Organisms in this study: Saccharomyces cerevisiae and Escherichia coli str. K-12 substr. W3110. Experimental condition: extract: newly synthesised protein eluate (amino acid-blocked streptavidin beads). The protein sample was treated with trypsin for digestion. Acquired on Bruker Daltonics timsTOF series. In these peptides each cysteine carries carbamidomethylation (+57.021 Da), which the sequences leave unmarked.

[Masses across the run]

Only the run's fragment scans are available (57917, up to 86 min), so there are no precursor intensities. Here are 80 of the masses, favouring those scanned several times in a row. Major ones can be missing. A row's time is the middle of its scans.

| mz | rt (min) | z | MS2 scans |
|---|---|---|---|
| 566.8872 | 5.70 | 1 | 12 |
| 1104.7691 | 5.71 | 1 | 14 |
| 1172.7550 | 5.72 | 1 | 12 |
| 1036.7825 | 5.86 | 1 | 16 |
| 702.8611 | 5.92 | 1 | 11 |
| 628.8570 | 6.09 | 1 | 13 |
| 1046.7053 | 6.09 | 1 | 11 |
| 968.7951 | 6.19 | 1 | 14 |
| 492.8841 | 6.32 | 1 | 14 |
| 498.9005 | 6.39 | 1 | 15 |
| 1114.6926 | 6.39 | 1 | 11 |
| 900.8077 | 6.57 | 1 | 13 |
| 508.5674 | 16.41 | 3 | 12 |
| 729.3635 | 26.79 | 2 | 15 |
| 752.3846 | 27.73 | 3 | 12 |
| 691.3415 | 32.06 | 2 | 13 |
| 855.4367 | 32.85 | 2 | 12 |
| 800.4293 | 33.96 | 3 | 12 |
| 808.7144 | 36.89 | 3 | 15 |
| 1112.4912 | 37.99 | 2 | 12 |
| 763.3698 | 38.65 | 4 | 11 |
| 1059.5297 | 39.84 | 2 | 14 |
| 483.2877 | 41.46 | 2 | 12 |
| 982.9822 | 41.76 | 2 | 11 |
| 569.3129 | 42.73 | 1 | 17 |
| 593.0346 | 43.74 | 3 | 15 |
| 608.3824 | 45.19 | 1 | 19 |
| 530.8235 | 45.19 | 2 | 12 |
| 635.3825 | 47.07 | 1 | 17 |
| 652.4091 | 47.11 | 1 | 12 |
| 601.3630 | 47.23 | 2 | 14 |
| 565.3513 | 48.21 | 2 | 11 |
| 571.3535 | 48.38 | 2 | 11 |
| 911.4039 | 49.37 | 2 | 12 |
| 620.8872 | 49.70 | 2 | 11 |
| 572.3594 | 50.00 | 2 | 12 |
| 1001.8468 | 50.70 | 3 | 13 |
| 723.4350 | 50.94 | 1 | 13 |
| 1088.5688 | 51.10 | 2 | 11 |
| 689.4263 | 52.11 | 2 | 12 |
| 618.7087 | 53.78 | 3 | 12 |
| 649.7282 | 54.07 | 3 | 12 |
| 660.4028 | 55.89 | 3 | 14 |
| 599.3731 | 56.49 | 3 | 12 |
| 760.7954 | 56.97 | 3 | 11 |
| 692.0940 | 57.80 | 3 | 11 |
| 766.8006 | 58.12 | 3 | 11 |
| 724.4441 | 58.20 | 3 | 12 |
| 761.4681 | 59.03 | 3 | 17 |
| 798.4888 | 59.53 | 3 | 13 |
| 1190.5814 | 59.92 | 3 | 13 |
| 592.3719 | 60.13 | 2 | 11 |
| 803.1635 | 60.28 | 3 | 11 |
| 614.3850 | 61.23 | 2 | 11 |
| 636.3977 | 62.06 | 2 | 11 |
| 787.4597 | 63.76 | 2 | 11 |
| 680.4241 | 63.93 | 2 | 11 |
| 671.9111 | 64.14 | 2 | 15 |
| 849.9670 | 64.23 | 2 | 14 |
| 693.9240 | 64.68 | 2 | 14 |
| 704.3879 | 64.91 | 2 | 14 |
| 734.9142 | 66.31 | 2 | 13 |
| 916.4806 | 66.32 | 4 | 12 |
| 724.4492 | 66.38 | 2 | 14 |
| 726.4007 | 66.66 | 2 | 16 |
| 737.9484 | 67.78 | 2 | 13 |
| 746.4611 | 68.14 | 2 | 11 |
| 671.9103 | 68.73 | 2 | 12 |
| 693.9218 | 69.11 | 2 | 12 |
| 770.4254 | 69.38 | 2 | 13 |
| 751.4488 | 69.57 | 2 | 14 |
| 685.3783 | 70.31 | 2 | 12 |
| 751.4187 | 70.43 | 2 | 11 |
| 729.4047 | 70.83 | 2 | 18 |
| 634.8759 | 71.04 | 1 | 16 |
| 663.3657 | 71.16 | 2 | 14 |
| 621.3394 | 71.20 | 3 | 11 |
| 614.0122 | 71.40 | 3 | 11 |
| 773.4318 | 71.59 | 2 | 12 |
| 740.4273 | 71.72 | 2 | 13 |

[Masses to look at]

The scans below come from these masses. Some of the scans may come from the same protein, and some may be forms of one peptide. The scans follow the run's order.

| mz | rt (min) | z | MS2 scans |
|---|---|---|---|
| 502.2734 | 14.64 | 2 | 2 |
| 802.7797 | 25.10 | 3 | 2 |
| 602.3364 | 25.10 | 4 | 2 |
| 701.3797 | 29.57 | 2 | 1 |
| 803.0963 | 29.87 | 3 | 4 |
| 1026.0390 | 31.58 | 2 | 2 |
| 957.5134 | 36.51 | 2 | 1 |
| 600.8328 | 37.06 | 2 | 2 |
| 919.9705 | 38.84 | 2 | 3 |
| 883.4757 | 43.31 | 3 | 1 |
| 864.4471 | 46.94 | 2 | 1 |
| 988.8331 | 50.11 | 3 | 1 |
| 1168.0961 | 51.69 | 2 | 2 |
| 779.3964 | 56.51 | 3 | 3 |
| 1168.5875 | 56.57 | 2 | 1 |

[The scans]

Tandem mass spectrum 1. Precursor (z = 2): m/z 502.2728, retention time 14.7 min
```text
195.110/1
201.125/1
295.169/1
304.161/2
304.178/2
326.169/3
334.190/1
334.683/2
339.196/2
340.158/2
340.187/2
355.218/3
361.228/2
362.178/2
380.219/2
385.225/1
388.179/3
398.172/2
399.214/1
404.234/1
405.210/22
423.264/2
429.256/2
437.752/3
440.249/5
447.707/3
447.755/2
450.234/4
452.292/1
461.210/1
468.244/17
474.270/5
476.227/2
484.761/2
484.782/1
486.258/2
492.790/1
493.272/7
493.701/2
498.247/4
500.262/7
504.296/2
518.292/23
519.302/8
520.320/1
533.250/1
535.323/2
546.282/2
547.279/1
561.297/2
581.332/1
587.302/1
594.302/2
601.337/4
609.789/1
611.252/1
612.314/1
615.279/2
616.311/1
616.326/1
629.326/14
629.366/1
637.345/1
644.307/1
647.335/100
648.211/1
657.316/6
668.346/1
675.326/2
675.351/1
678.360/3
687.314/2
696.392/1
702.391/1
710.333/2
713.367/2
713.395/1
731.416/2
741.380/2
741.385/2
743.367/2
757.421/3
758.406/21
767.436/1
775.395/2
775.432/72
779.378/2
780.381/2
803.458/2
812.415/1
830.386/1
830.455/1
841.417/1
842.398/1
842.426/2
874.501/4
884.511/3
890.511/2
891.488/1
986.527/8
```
Peak labels:
304.161 y2 +ER
405.210 y3 +T
518.292 y4 +L
647.335 y5 +E
775.432 y6 +K
874.501 y7 +V
437.752 y7^2
486.258 b4
388.179 y3-NH3
629.326 y5-H2O
757.421 y6-H2O
758.406 y6-NH3
340.187 b3-NH3
468.244 b4-H2O
581.332 b5-H2O
201.125 a2
493.272 parent-H2O^2
Leading candidate: EVKELTER (0.99)
Source protein: Inosine-5'-monophosphate dehydrogenase (guaB, P0ADG8)

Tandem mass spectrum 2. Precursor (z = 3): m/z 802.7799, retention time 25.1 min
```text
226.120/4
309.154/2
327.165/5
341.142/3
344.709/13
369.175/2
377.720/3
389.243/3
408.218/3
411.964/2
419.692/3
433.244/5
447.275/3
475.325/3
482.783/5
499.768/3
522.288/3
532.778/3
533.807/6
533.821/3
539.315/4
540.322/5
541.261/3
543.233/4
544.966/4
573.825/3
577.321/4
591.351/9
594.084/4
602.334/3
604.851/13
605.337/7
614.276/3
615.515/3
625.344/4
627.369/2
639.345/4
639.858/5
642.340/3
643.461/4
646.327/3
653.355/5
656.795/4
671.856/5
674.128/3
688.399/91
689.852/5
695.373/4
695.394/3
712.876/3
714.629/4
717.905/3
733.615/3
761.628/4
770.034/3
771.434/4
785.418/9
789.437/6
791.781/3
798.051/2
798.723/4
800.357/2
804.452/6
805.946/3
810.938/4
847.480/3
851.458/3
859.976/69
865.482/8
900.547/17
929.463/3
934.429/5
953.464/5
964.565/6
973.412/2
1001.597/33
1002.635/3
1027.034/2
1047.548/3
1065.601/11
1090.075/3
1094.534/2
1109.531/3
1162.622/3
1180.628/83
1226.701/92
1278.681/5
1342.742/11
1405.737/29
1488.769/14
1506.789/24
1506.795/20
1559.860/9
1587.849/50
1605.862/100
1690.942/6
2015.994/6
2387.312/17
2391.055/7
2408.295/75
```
Peak labels:
591.351 y5
688.399 y6 +P
344.709 y6^2
900.547 y8 +VL
1001.597 y9 +T
1226.701 y11 +PQ
771.434 y14^2 +VTD
1090.075 y20^2
865.482 b8
433.244 b8^2
964.565 b9 +V
482.783 b9^2
1065.601 b10 +T
1180.628 b11 +D
639.345 b12^2 +P
1405.737 b13 +Q
1506.789 b14 +T
1605.862 b15 +V
859.976 b16^2 +L
604.851 y11-H2O^2
605.337 b5-NH3
847.480 b8-H2O
1162.622 b11-H2O
1488.769 b14-H2O
1587.849 b15-H2O
851.458 b16-NH3^2
226.120 int. PQ
309.154 int. PQT-H2O
327.165 int. PQT
539.315 int. PQTVL
Leading candidate: VKKHESGVVTDPQTVLPTTTLR (0.99)
Source protein: Inosine-5'-monophosphate dehydrogenase (guaB, P0ADG8)

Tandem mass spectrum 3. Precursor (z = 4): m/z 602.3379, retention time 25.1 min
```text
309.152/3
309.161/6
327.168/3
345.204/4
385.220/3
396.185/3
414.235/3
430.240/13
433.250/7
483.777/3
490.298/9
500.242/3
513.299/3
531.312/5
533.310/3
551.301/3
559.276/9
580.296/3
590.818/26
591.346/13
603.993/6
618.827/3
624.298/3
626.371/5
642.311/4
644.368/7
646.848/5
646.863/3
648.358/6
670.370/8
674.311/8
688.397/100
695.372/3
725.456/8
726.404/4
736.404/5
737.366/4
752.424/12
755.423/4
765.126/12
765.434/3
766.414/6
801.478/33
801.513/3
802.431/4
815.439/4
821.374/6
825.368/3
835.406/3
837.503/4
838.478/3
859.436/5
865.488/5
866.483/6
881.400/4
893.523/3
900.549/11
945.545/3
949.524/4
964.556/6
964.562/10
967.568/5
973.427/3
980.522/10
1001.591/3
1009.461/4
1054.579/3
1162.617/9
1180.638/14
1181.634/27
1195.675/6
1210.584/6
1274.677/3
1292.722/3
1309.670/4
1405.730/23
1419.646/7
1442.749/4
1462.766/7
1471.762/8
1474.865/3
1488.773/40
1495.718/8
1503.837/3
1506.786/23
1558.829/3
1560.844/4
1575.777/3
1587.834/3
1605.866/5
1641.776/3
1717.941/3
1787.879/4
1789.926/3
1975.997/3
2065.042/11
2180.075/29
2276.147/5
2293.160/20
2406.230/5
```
The same neutral mass as scan 2, in a different charge state and at about the same time. The peaks in common include scan 2's b11, b13, b14, b15, y5, y6, y8 and y9.
Peak labels:
490.298 y4
591.346 y5 +T
688.397 y6 +P
801.478 y7 +L
900.549 y8 +V
1001.591 y9 +T
766.414 b7
865.488 b8 +V
433.250 b8^2
964.556 b9 +V
533.310 b10^2 +T
1180.638 b11 +D
590.818 b11^2
1405.730 b13 +PQ
1506.786 b14 +T
1605.866 b15 +V
1162.617 b11-H2O
1488.773 b14-H2O
1587.834 b15-H2O
327.168 int. PQT
Leading candidate: VKKHESGVVTDPQTVLPTTTLR (0.99)
Source protein: Inosine-5'-monophosphate dehydrogenase (guaB, P0ADG8)
Looks chimeric with: LVKGEVVASTFDEPASR (3+, m/z 602.32): y4 430.240, y6 674.311, b7 725.456, y7 821.374, y9 1009.461

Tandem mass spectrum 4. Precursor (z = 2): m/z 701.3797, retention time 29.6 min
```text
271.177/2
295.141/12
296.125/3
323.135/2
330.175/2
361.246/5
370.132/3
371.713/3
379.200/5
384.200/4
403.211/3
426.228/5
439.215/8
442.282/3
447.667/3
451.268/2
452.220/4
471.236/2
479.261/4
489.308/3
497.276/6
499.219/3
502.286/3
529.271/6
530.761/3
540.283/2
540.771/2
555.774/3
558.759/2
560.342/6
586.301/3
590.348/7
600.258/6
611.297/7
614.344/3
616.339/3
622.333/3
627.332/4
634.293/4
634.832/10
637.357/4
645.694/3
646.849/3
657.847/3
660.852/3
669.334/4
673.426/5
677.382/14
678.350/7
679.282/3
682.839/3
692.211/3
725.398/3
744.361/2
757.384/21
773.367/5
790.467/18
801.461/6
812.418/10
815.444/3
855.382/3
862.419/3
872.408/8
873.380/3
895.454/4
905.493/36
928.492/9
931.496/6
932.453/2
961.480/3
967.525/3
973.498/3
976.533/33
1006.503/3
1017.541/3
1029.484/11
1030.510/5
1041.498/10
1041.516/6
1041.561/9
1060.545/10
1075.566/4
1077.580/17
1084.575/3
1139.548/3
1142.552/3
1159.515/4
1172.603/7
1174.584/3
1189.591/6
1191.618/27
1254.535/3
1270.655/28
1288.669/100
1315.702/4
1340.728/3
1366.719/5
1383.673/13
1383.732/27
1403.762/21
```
Peak labels:
361.246 y3 +LTK
489.308 y4 +Q
590.348 y5 +T
677.382 y6 +S
790.467 y7 +L
905.493 y8 +D
976.533 y9 +A
1077.580 y10 +T
1191.618 y11 +N
1288.669 y12 +P
426.228 b4
497.276 b5 +A
812.418 b8 +DLS
1041.516 b10 +TQ
1060.545 y10-NH3
1174.584 y11-NH3
1270.655 y12-H2O
479.261 b5-H2O
895.454 b9-H2O
Leading candidate: LPNTADLSTQLTK (0.99)
Source protein: Inosine-5'-monophosphate dehydrogenase (guaB, P0ADG8)

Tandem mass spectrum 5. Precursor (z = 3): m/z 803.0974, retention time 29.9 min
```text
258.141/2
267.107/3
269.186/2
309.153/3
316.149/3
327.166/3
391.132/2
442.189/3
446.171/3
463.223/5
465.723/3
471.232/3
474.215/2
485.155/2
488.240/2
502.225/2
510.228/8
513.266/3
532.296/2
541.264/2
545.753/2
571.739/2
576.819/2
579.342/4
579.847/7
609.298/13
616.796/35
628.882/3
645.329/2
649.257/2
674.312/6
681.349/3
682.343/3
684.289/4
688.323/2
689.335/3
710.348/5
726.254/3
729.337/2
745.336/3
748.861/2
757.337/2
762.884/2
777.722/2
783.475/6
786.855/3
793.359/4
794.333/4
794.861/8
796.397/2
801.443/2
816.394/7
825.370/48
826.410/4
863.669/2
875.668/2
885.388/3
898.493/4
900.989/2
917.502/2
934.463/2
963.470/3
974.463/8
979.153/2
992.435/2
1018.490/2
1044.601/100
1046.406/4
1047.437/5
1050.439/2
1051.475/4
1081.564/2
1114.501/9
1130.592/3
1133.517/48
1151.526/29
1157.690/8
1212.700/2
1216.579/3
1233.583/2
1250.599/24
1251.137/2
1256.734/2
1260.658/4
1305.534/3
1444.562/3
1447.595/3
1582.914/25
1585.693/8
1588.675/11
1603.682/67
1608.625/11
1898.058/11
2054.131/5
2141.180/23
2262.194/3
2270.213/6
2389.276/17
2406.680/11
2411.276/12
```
Peak labels:
1044.601 y9
1157.690 y10 +L
579.342 y10^2
1256.734 y11 +V
628.882 y11^2
1582.914 y14 +PQT
1898.058 y17 +VTD
2054.131 y19 +GV
2141.180 y20 +S
2270.213 y21 +E
267.107 b2 +HE
510.228 b5 +SGV
609.298 b6 +V
710.348 b7 +T
825.370 b8 +D
1151.526 b11 +PQT
1250.599 b12 +V
682.343 b13^2 +L
1081.564 b20^2
1133.517 b11-H2O
1233.583 b12-NH3
616.796 b12-H2O^2
309.153 int. PQT-H2O
316.149 int. VTD
327.166 int. PQT
442.189 int. TDPQ
Leading candidate: HESGVVTDPQTVLPTTTLREVK (0.99)
Source protein: Inosine-5'-monophosphate dehydrogenase (guaB, P0ADG8)

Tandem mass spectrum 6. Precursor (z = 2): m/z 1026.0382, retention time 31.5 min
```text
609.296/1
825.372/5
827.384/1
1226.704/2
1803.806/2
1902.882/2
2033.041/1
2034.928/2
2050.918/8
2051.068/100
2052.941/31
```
Compared with scan 2, the neutral mass is about 355.26 Da lighter. Shared peaks include scan 2's y11. Shifted by that mass: scan 2's b9 to 609.296 (b6 here), b11 to 825.372 (b8 here).
Peak labels:
1226.704 y11
609.296 b6
825.372 b8 +TD
2051.068 parent
Leading candidate: HESGVVTDPQTVLPTTTLR (0.60)
Source protein: Inosine-5'-monophosphate dehydrogenase (guaB, P0ADG8), if the peptide is right

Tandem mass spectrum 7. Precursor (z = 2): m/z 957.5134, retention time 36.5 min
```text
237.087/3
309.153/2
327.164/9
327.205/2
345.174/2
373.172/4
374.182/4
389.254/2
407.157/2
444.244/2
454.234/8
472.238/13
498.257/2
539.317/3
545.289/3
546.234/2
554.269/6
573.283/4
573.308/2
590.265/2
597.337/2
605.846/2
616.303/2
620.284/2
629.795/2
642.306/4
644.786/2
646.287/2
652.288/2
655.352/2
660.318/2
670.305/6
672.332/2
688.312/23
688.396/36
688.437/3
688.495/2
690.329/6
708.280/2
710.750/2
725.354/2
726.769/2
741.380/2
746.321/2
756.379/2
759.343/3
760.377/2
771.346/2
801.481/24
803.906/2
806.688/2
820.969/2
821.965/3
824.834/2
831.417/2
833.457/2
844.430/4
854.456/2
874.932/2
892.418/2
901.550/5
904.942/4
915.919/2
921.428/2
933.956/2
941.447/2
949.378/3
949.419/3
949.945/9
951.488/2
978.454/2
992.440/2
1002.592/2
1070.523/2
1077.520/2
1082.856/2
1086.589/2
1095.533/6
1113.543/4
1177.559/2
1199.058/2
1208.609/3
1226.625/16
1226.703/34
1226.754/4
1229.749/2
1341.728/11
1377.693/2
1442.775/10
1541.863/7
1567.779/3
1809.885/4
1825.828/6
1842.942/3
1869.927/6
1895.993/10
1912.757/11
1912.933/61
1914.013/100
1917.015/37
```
Against scan 2, this peptide measures about 492.31 Da lighter. Recurring here: that scan's y6 and y11. Moved by the same mass: that scan's b8 to 373.172 (b4 here), b10 to 573.283 (b6 here), b11 to 688.312 (b7 here), b15 to 1113.543 (b11 here).
Peak labels:
389.254 y3 +TLR
688.396 y6 +PTT
801.481 y7 +L
1226.703 y11
1341.728 y12 +D
1442.775 y13 +T
1541.863 y14 +V
820.969 y15^2 +V
373.172 b4
472.238 b5 +V
573.283 b6 +T
688.312 b7 +D
1113.543 b11
1226.625 b12 +L
454.234 b5-H2O
670.305 b7-H2O
1095.533 b11-H2O
1208.609 b12-H2O
345.174 a4
444.244 a5
545.289 a6
660.318 a7
1914.013 parent
309.153 int. PQT-H2O
327.164 int. PQT
539.317 int. PQTVL
Leading candidate: ESGVVTDPQTVLPTTTLR (0.90)
Source protein: Inosine-5'-monophosphate dehydrogenase (guaB, P0ADG8)

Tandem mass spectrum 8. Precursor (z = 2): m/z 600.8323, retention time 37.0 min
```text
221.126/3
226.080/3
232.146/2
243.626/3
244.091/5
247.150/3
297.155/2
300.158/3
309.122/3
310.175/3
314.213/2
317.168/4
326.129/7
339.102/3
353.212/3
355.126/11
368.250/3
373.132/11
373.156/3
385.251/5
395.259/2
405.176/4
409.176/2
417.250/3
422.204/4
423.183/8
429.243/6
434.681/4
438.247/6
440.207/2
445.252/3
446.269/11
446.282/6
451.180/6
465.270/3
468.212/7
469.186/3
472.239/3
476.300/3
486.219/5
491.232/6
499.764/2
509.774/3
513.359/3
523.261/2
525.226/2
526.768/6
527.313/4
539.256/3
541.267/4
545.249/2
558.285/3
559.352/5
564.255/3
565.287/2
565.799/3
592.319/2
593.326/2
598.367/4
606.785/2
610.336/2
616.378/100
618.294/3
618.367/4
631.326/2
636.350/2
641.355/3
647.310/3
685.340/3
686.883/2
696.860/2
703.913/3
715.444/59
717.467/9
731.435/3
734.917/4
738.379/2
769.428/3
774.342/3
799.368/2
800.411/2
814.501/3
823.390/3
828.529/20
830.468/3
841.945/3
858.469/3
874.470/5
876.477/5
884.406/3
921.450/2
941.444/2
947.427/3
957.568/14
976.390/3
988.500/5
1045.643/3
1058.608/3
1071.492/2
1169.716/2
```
Peak labels:
446.269 y4
559.352 y5 +I
616.378 y6 +G
715.444 y7 +V
828.529 y8 +L
957.568 y9 +E
244.091 b2 +EN
373.132 b3 +E
486.219 b4 +L
429.243 y4-NH3
598.367 y6-H2O
527.313 y10-H2O^2
226.080 b2-H2O
355.126 b3-H2O
468.212 b4-H2O
469.186 b4-NH3
592.319 parent-NH3^2
Leading candidate: ENELVGIITGR (0.99)
Source protein: Inosine-5'-monophosphate dehydrogenase (guaB, P0ADG8)

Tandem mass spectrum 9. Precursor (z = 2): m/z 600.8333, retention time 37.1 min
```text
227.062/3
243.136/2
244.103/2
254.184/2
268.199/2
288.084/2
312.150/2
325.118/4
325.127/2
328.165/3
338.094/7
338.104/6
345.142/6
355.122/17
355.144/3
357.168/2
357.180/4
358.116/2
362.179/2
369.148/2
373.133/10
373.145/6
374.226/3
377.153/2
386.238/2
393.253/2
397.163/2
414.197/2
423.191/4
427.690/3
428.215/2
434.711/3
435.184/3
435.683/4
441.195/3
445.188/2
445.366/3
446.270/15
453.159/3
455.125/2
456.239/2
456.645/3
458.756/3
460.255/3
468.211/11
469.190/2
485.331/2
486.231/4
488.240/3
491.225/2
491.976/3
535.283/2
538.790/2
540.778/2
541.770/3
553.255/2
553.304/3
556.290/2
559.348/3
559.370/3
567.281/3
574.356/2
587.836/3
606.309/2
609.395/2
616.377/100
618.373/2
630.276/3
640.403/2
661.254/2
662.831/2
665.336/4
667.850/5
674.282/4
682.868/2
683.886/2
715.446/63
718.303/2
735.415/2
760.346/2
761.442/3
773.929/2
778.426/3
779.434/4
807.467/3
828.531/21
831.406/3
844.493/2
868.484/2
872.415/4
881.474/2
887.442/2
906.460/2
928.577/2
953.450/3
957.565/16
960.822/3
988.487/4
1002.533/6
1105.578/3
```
Same precursor as scan 8 and at about the same time. Recurring here: that scan's b3, y4, y5, y6, y7, y8 and y9.
Peak labels:
446.270 y4
559.348 y5 +I
616.377 y6 +G
715.446 y7 +V
828.531 y8 +L
957.565 y9 +E
373.133 b3 +ENE
868.484 b8
355.122 b3-H2O
468.211 b4-H2O
469.190 b4-NH3
567.281 b5-H2O
345.142 a3
Leading candidate: ENELVGIITGR (0.99)
Source protein: Inosine-5'-monophosphate dehydrogenase (guaB, P0ADG8)

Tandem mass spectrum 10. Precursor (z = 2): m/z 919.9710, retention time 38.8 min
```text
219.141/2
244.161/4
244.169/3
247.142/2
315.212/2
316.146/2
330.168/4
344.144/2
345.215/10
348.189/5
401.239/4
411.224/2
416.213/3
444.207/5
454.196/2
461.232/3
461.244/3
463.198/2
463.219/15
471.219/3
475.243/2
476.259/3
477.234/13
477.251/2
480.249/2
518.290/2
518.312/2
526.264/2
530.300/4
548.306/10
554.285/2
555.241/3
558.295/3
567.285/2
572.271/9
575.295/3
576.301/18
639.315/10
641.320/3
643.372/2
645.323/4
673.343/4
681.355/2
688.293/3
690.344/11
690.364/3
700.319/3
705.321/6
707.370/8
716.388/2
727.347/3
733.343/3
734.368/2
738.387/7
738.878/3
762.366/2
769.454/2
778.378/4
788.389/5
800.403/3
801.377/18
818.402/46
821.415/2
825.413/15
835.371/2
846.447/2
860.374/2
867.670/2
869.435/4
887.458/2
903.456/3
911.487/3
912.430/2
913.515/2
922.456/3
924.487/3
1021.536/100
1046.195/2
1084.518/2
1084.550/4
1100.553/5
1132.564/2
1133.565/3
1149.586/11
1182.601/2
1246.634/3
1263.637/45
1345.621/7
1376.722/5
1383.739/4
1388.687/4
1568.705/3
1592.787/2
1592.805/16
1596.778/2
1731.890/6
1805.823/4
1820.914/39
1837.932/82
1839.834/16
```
Peak labels:
244.169 y2 +PK
345.215 y3 +T
476.259 y4 +M
639.315 y5 +Y
738.387 y6 +V
825.413 y7 +S
924.487 y8 +V
1021.536 y9 +P
1149.586 y10 +Q
575.295 y10^2
1263.637 y11 +N
1376.722 y12 +L
1592.805 y14 +TD
846.447 y15^2 +V
247.142 b2 +FV
348.189 b3 +T
463.219 b4 +D
576.301 b5 +L
690.344 b6 +N
818.402 b7 +Q
1132.564 y10-NH3
1246.634 y11-NH3
788.389 y14-NH3^2
558.295 b5-H2O
800.403 b7-H2O
801.377 b7-NH3
1084.518 b10-NH3
1182.601 b11-H2O
548.306 a5
330.168 int. TDL
444.207 int. TDLN
471.219 int. DLNQ
1133.565 y10-NH3 M+1
Leading candidate: FVTDLNQPVSVYMTPK (0.99)
Source protein: Inosine-5'-monophosphate dehydrogenase (guaB, P0ADG8)

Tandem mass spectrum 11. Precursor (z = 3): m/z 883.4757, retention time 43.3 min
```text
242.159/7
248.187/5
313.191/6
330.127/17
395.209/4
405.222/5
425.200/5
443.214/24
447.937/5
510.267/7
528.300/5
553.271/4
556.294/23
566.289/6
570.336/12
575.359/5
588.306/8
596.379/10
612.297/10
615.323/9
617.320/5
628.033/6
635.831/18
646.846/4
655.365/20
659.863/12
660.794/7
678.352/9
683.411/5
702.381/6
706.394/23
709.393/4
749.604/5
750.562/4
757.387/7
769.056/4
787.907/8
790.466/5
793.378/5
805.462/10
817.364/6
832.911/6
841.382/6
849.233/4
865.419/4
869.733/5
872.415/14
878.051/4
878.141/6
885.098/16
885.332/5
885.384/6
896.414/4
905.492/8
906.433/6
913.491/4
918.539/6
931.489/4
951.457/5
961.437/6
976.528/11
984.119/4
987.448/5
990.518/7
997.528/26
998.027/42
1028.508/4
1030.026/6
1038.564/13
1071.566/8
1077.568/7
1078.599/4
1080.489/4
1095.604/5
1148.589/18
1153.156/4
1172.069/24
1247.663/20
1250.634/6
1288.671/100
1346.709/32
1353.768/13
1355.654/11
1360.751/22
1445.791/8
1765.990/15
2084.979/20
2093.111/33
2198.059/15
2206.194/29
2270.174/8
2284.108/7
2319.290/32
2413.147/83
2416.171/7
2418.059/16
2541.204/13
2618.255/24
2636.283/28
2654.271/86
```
Against scan 4, this peptide measures about 1246.66 Da heavier. Shared peaks include that scan's y7, y8, y9, y10 and y12.
Peak labels:
790.466 y7
905.492 y8 +D
976.528 y9 +A
1077.568 y10 +T
1288.671 y12 +PN
913.491 y17^2
997.528 y19^2 +PA
2093.111 y20 +V
2206.194 y21 +L
2319.290 y22 +L
330.127 b3 +DDV
443.214 b4 +L
556.294 b5 +L
655.365 b6 +V
1148.589 b11
1247.663 b12 +V
1360.751 b13 +L
1030.026 b20^2
635.831 y12-H2O^2
1038.564 y20-NH3^2
425.200 b4-H2O
615.323 b12-H2O^2
1071.566 b21-H2O^2
2270.174 b22-H2O
528.300 a5
405.222 int. VPAH
612.297 int. PNTADL
998.027 y19^2 M+1
Leading candidate: DDVLLVPAHSTVLPNTADLSTQLTK (0.99)
Source protein: Inosine-5'-monophosphate dehydrogenase (guaB, P0ADG8)

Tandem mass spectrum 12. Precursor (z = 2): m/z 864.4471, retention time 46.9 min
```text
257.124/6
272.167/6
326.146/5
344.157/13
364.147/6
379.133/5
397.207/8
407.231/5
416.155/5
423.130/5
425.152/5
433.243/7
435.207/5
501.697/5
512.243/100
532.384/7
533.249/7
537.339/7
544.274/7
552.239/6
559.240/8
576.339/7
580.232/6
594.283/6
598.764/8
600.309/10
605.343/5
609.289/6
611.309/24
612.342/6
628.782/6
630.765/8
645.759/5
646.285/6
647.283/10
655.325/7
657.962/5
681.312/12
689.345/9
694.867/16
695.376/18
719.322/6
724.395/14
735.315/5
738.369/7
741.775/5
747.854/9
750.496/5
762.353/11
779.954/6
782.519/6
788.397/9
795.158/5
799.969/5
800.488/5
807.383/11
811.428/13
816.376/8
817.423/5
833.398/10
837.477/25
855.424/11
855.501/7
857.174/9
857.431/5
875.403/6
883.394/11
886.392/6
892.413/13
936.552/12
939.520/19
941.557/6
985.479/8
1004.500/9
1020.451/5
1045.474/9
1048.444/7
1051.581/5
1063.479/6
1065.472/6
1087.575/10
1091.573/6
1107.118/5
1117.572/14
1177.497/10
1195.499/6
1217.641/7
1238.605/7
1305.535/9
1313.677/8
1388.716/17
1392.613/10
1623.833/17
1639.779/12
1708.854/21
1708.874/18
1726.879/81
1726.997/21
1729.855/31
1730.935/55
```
Peak labels:
344.157 y3 +HST
512.243 y5 +PA
611.309 y6 +V
724.395 y7 +L
837.477 y8 +L
936.552 y9 +V
1051.581 y10 +D
1004.500 b9
1117.572 b10 +L
1313.677 b12 +VP
326.146 y3-H2O
397.207 b4-H2O
544.274 b5-H2O
855.424 parent-H2O^2
364.147 int. TFD
433.243 int. ALTF
Leading candidate: EALTFDDVLLVPAHST (0.99)
Source protein: Inosine-5'-monophosphate dehydrogenase (guaB, P0ADG8)

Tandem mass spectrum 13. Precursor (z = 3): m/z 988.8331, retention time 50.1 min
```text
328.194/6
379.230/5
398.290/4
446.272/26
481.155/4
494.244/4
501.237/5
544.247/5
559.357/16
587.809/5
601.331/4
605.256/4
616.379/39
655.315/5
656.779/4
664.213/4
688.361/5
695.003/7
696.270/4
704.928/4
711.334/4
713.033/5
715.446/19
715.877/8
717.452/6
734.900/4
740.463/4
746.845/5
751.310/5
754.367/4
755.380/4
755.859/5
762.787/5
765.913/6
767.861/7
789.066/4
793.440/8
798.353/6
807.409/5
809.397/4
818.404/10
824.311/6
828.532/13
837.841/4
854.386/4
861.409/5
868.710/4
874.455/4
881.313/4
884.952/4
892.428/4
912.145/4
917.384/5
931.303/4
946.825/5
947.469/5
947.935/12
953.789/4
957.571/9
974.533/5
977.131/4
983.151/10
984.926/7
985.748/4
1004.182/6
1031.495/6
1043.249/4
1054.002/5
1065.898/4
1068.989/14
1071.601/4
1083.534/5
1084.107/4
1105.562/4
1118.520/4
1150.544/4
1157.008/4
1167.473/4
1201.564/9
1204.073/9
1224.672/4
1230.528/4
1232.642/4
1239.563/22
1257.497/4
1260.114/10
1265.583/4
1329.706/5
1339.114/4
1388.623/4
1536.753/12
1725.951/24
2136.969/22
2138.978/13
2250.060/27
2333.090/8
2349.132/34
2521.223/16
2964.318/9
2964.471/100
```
Compared with scan 9, this peptide measures about 1763.83 Da heavier. The peaks in common include that scan's y4, y5, y6, y7, y8 and y9. Shifted by that mass: scan 9's b3 to 2136.969 (b19 here).
Peak labels:
446.272 y4
559.357 y5 +I
616.379 y6 +G
715.446 y7 +V
828.532 y8 +L
957.571 y9 +E
1071.601 y10 +N
1329.706 y12 +EE
715.877 y13^2 +T
1725.951 y16 +PVV
1239.563 b11
818.404 b15^2
2136.969 b19
1068.989 b19^2
2250.060 b20 +L
2349.132 b21 +V
1260.114 b23^2 +GI
501.237 b9-H2O^2
809.397 b15-H2O^2
983.151 parent-NH3^3
Leading candidate: ELTERN(deam)GFAGYPVVTEENELVGIITGR (0.60)
Source protein: Inosine-5'-monophosphate dehydrogenase (guaB, P0ADG8), if the peptide is right

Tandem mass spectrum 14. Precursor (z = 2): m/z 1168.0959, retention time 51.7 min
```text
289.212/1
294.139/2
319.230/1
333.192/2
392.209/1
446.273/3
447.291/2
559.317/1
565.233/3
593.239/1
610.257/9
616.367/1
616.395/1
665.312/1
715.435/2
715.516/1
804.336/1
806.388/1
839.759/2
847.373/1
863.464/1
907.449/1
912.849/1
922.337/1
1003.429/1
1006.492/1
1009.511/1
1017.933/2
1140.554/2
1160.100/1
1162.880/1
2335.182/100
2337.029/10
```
Compared with scan 9, the neutral mass is about 1134.53 Da heavier. Recurring here: scan 9's y4, y6 and y7.
Peak labels:
333.192 y3 +TGR
446.273 y4 +I
616.367 y6 +GI
715.435 y7 +V
863.464 y16^2
610.257 b6
806.388 b8 +PV
1006.492 b10 +VT
593.239 b6-NH3
2335.182 parent
Leading candidate: NGFAGYPVVTEENELVGIITGR (0.90)
Source protein: Inosine-5'-monophosphate dehydrogenase (guaB, P0ADG8)

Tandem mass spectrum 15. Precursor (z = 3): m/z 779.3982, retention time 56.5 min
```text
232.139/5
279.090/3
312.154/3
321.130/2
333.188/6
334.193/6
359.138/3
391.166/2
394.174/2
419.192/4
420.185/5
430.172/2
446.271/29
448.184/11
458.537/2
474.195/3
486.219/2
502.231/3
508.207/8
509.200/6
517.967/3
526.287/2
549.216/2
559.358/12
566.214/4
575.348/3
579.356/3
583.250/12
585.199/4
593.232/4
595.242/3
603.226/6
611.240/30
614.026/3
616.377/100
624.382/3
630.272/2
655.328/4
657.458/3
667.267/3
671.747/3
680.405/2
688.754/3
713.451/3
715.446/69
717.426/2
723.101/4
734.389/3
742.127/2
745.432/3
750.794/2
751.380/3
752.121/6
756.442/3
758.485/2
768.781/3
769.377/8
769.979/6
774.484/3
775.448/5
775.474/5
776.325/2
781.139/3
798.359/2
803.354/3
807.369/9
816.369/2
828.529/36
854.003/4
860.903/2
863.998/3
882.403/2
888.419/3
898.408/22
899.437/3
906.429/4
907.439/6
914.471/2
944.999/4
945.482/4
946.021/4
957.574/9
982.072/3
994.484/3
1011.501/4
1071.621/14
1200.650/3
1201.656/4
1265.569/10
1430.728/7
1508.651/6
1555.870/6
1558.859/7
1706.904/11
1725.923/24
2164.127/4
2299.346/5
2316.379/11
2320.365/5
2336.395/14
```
Relative to scan 14, the neutral mass is about 1.00 Da heavier. Recurring here: that scan's y3, y4, y6 and y7. Shifted by that mass: that scan's b6 to 611.240, b8 to 807.369.
Peak labels:
232.139 y2 +GR
333.188 y3 +T
446.271 y4 +I
559.358 y5 +I
616.377 y6 +G
715.446 y7 +V
828.529 y8 +L
957.574 y9 +E
1071.621 y10 +N
1200.650 y11 +E
1430.728 y13 +TE
1725.923 y16 +PVV
944.999 y17^2 +Y
2164.127 y20 +FAG
391.166 b4
448.184 b5 +G
611.240 b6 +Y
807.369 b8 +PV
906.429 b9 +V
1265.569 b12 +TEE
1508.651 b14 +NE
430.172 b5-H2O
593.232 b6-H2O
888.419 b9-H2O
420.185 a5
583.250 a6
486.219 int. ENEL
526.287 int. PVVTE
655.328 int. PVVTEE
1201.656 y11 M+1
Leading candidate: N(deam)GFAGYPVVTEENELVGIITGR (0.98)
Source protein: Inosine-5'-monophosphate dehydrogenase (guaB, P0ADG8)

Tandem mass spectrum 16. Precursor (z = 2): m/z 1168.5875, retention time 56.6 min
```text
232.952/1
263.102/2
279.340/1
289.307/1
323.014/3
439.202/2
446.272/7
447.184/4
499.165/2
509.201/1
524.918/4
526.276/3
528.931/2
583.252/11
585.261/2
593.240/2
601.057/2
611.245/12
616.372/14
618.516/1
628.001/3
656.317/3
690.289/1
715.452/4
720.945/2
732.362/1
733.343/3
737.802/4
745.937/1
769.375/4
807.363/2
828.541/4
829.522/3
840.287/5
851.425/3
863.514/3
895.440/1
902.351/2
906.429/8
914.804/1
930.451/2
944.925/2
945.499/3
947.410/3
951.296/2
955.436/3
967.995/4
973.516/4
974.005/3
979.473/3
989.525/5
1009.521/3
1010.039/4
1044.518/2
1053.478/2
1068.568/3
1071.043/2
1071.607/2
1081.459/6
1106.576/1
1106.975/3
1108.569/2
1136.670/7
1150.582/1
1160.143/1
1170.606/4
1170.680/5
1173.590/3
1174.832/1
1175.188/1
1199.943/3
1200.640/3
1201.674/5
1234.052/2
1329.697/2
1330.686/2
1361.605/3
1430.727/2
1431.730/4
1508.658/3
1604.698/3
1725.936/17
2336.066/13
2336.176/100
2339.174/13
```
The same neutral mass as scan 15, at another charge and at about the same time. Recurring here: that scan's y4, y6, y7, y8, y10, y11, y13 and y16.
Peak labels:
446.272 y4
616.372 y6 +GI
715.452 y7 +V
828.541 y8 +L
1071.607 y10 +NE
1200.640 y11 +E
1329.697 y12 +E
1430.727 y13 +T
1725.936 y16 +PVV
973.516 y18^2 +GY
611.245 b6
807.363 b8 +PV
906.429 b9 +V
1508.658 b14
593.240 b6-H2O
690.289 b7-H2O
1361.605 b13-H2O
1604.698 b15-NH3
583.252 a6
2336.176 parent
1431.730 y13 M+1
Leading candidate: N(deam)GFAGYPVVTEENELVGIITGR (0.70)
Source protein: Inosine-5'-monophosphate dehydrogenase (guaB, P0ADG8), if the peptide is right

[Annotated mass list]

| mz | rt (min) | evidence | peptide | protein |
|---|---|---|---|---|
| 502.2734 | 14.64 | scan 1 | EVKELTER | guaB |
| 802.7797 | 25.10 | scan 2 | VKKHESGVVTDPQTVLPTTTLR | guaB |
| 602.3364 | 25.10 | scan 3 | VKKHESGVVTDPQTVLPTTTLR | guaB |
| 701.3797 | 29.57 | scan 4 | LPNTADLSTQLTK | guaB |
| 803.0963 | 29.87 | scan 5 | HESGVVTDPQTVLPTTTLREVK | guaB |
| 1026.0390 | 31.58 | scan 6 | HESGVVTDPQTVLPTTTLR (uncertain) | guaB, if the peptide is right |
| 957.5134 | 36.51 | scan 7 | ESGVVTDPQTVLPTTTLR | guaB |
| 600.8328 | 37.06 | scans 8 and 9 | ENELVGIITGR | guaB |
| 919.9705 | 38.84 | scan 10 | FVTDLNQPVSVYMTPK | guaB |
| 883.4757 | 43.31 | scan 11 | DDVLLVPAHSTVLPNTADLSTQLTK | guaB |
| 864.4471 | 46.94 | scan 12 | EALTFDDVLLVPAHST | guaB |
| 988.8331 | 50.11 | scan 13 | ELTERN(deam)GFAGYPVVTEENELVGIITGR (uncertain) | guaB, if the peptide is right |
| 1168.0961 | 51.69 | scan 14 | NGFAGYPVVTEENELVGIITGR | guaB |
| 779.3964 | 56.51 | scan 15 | N(deam)GFAGYPVVTEENELVGIITGR | guaB |
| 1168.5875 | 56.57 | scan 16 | N(deam)GFAGYPVVTEENELVGIITGR (uncertain) | guaB, if the peptide is right |

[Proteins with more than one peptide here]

- Scans 1, 2, 3, 4, 5, 7, 8, 9, 10, 11, 12, 14 and 15: 10 peptides of Inosine-5'-monophosphate dehydrogenase (guaB, P0ADG8). These scans cover residues 7-36, 86-137 and 141-156 of its 488 residues. Scans 6, 13 and 16 may belong here too.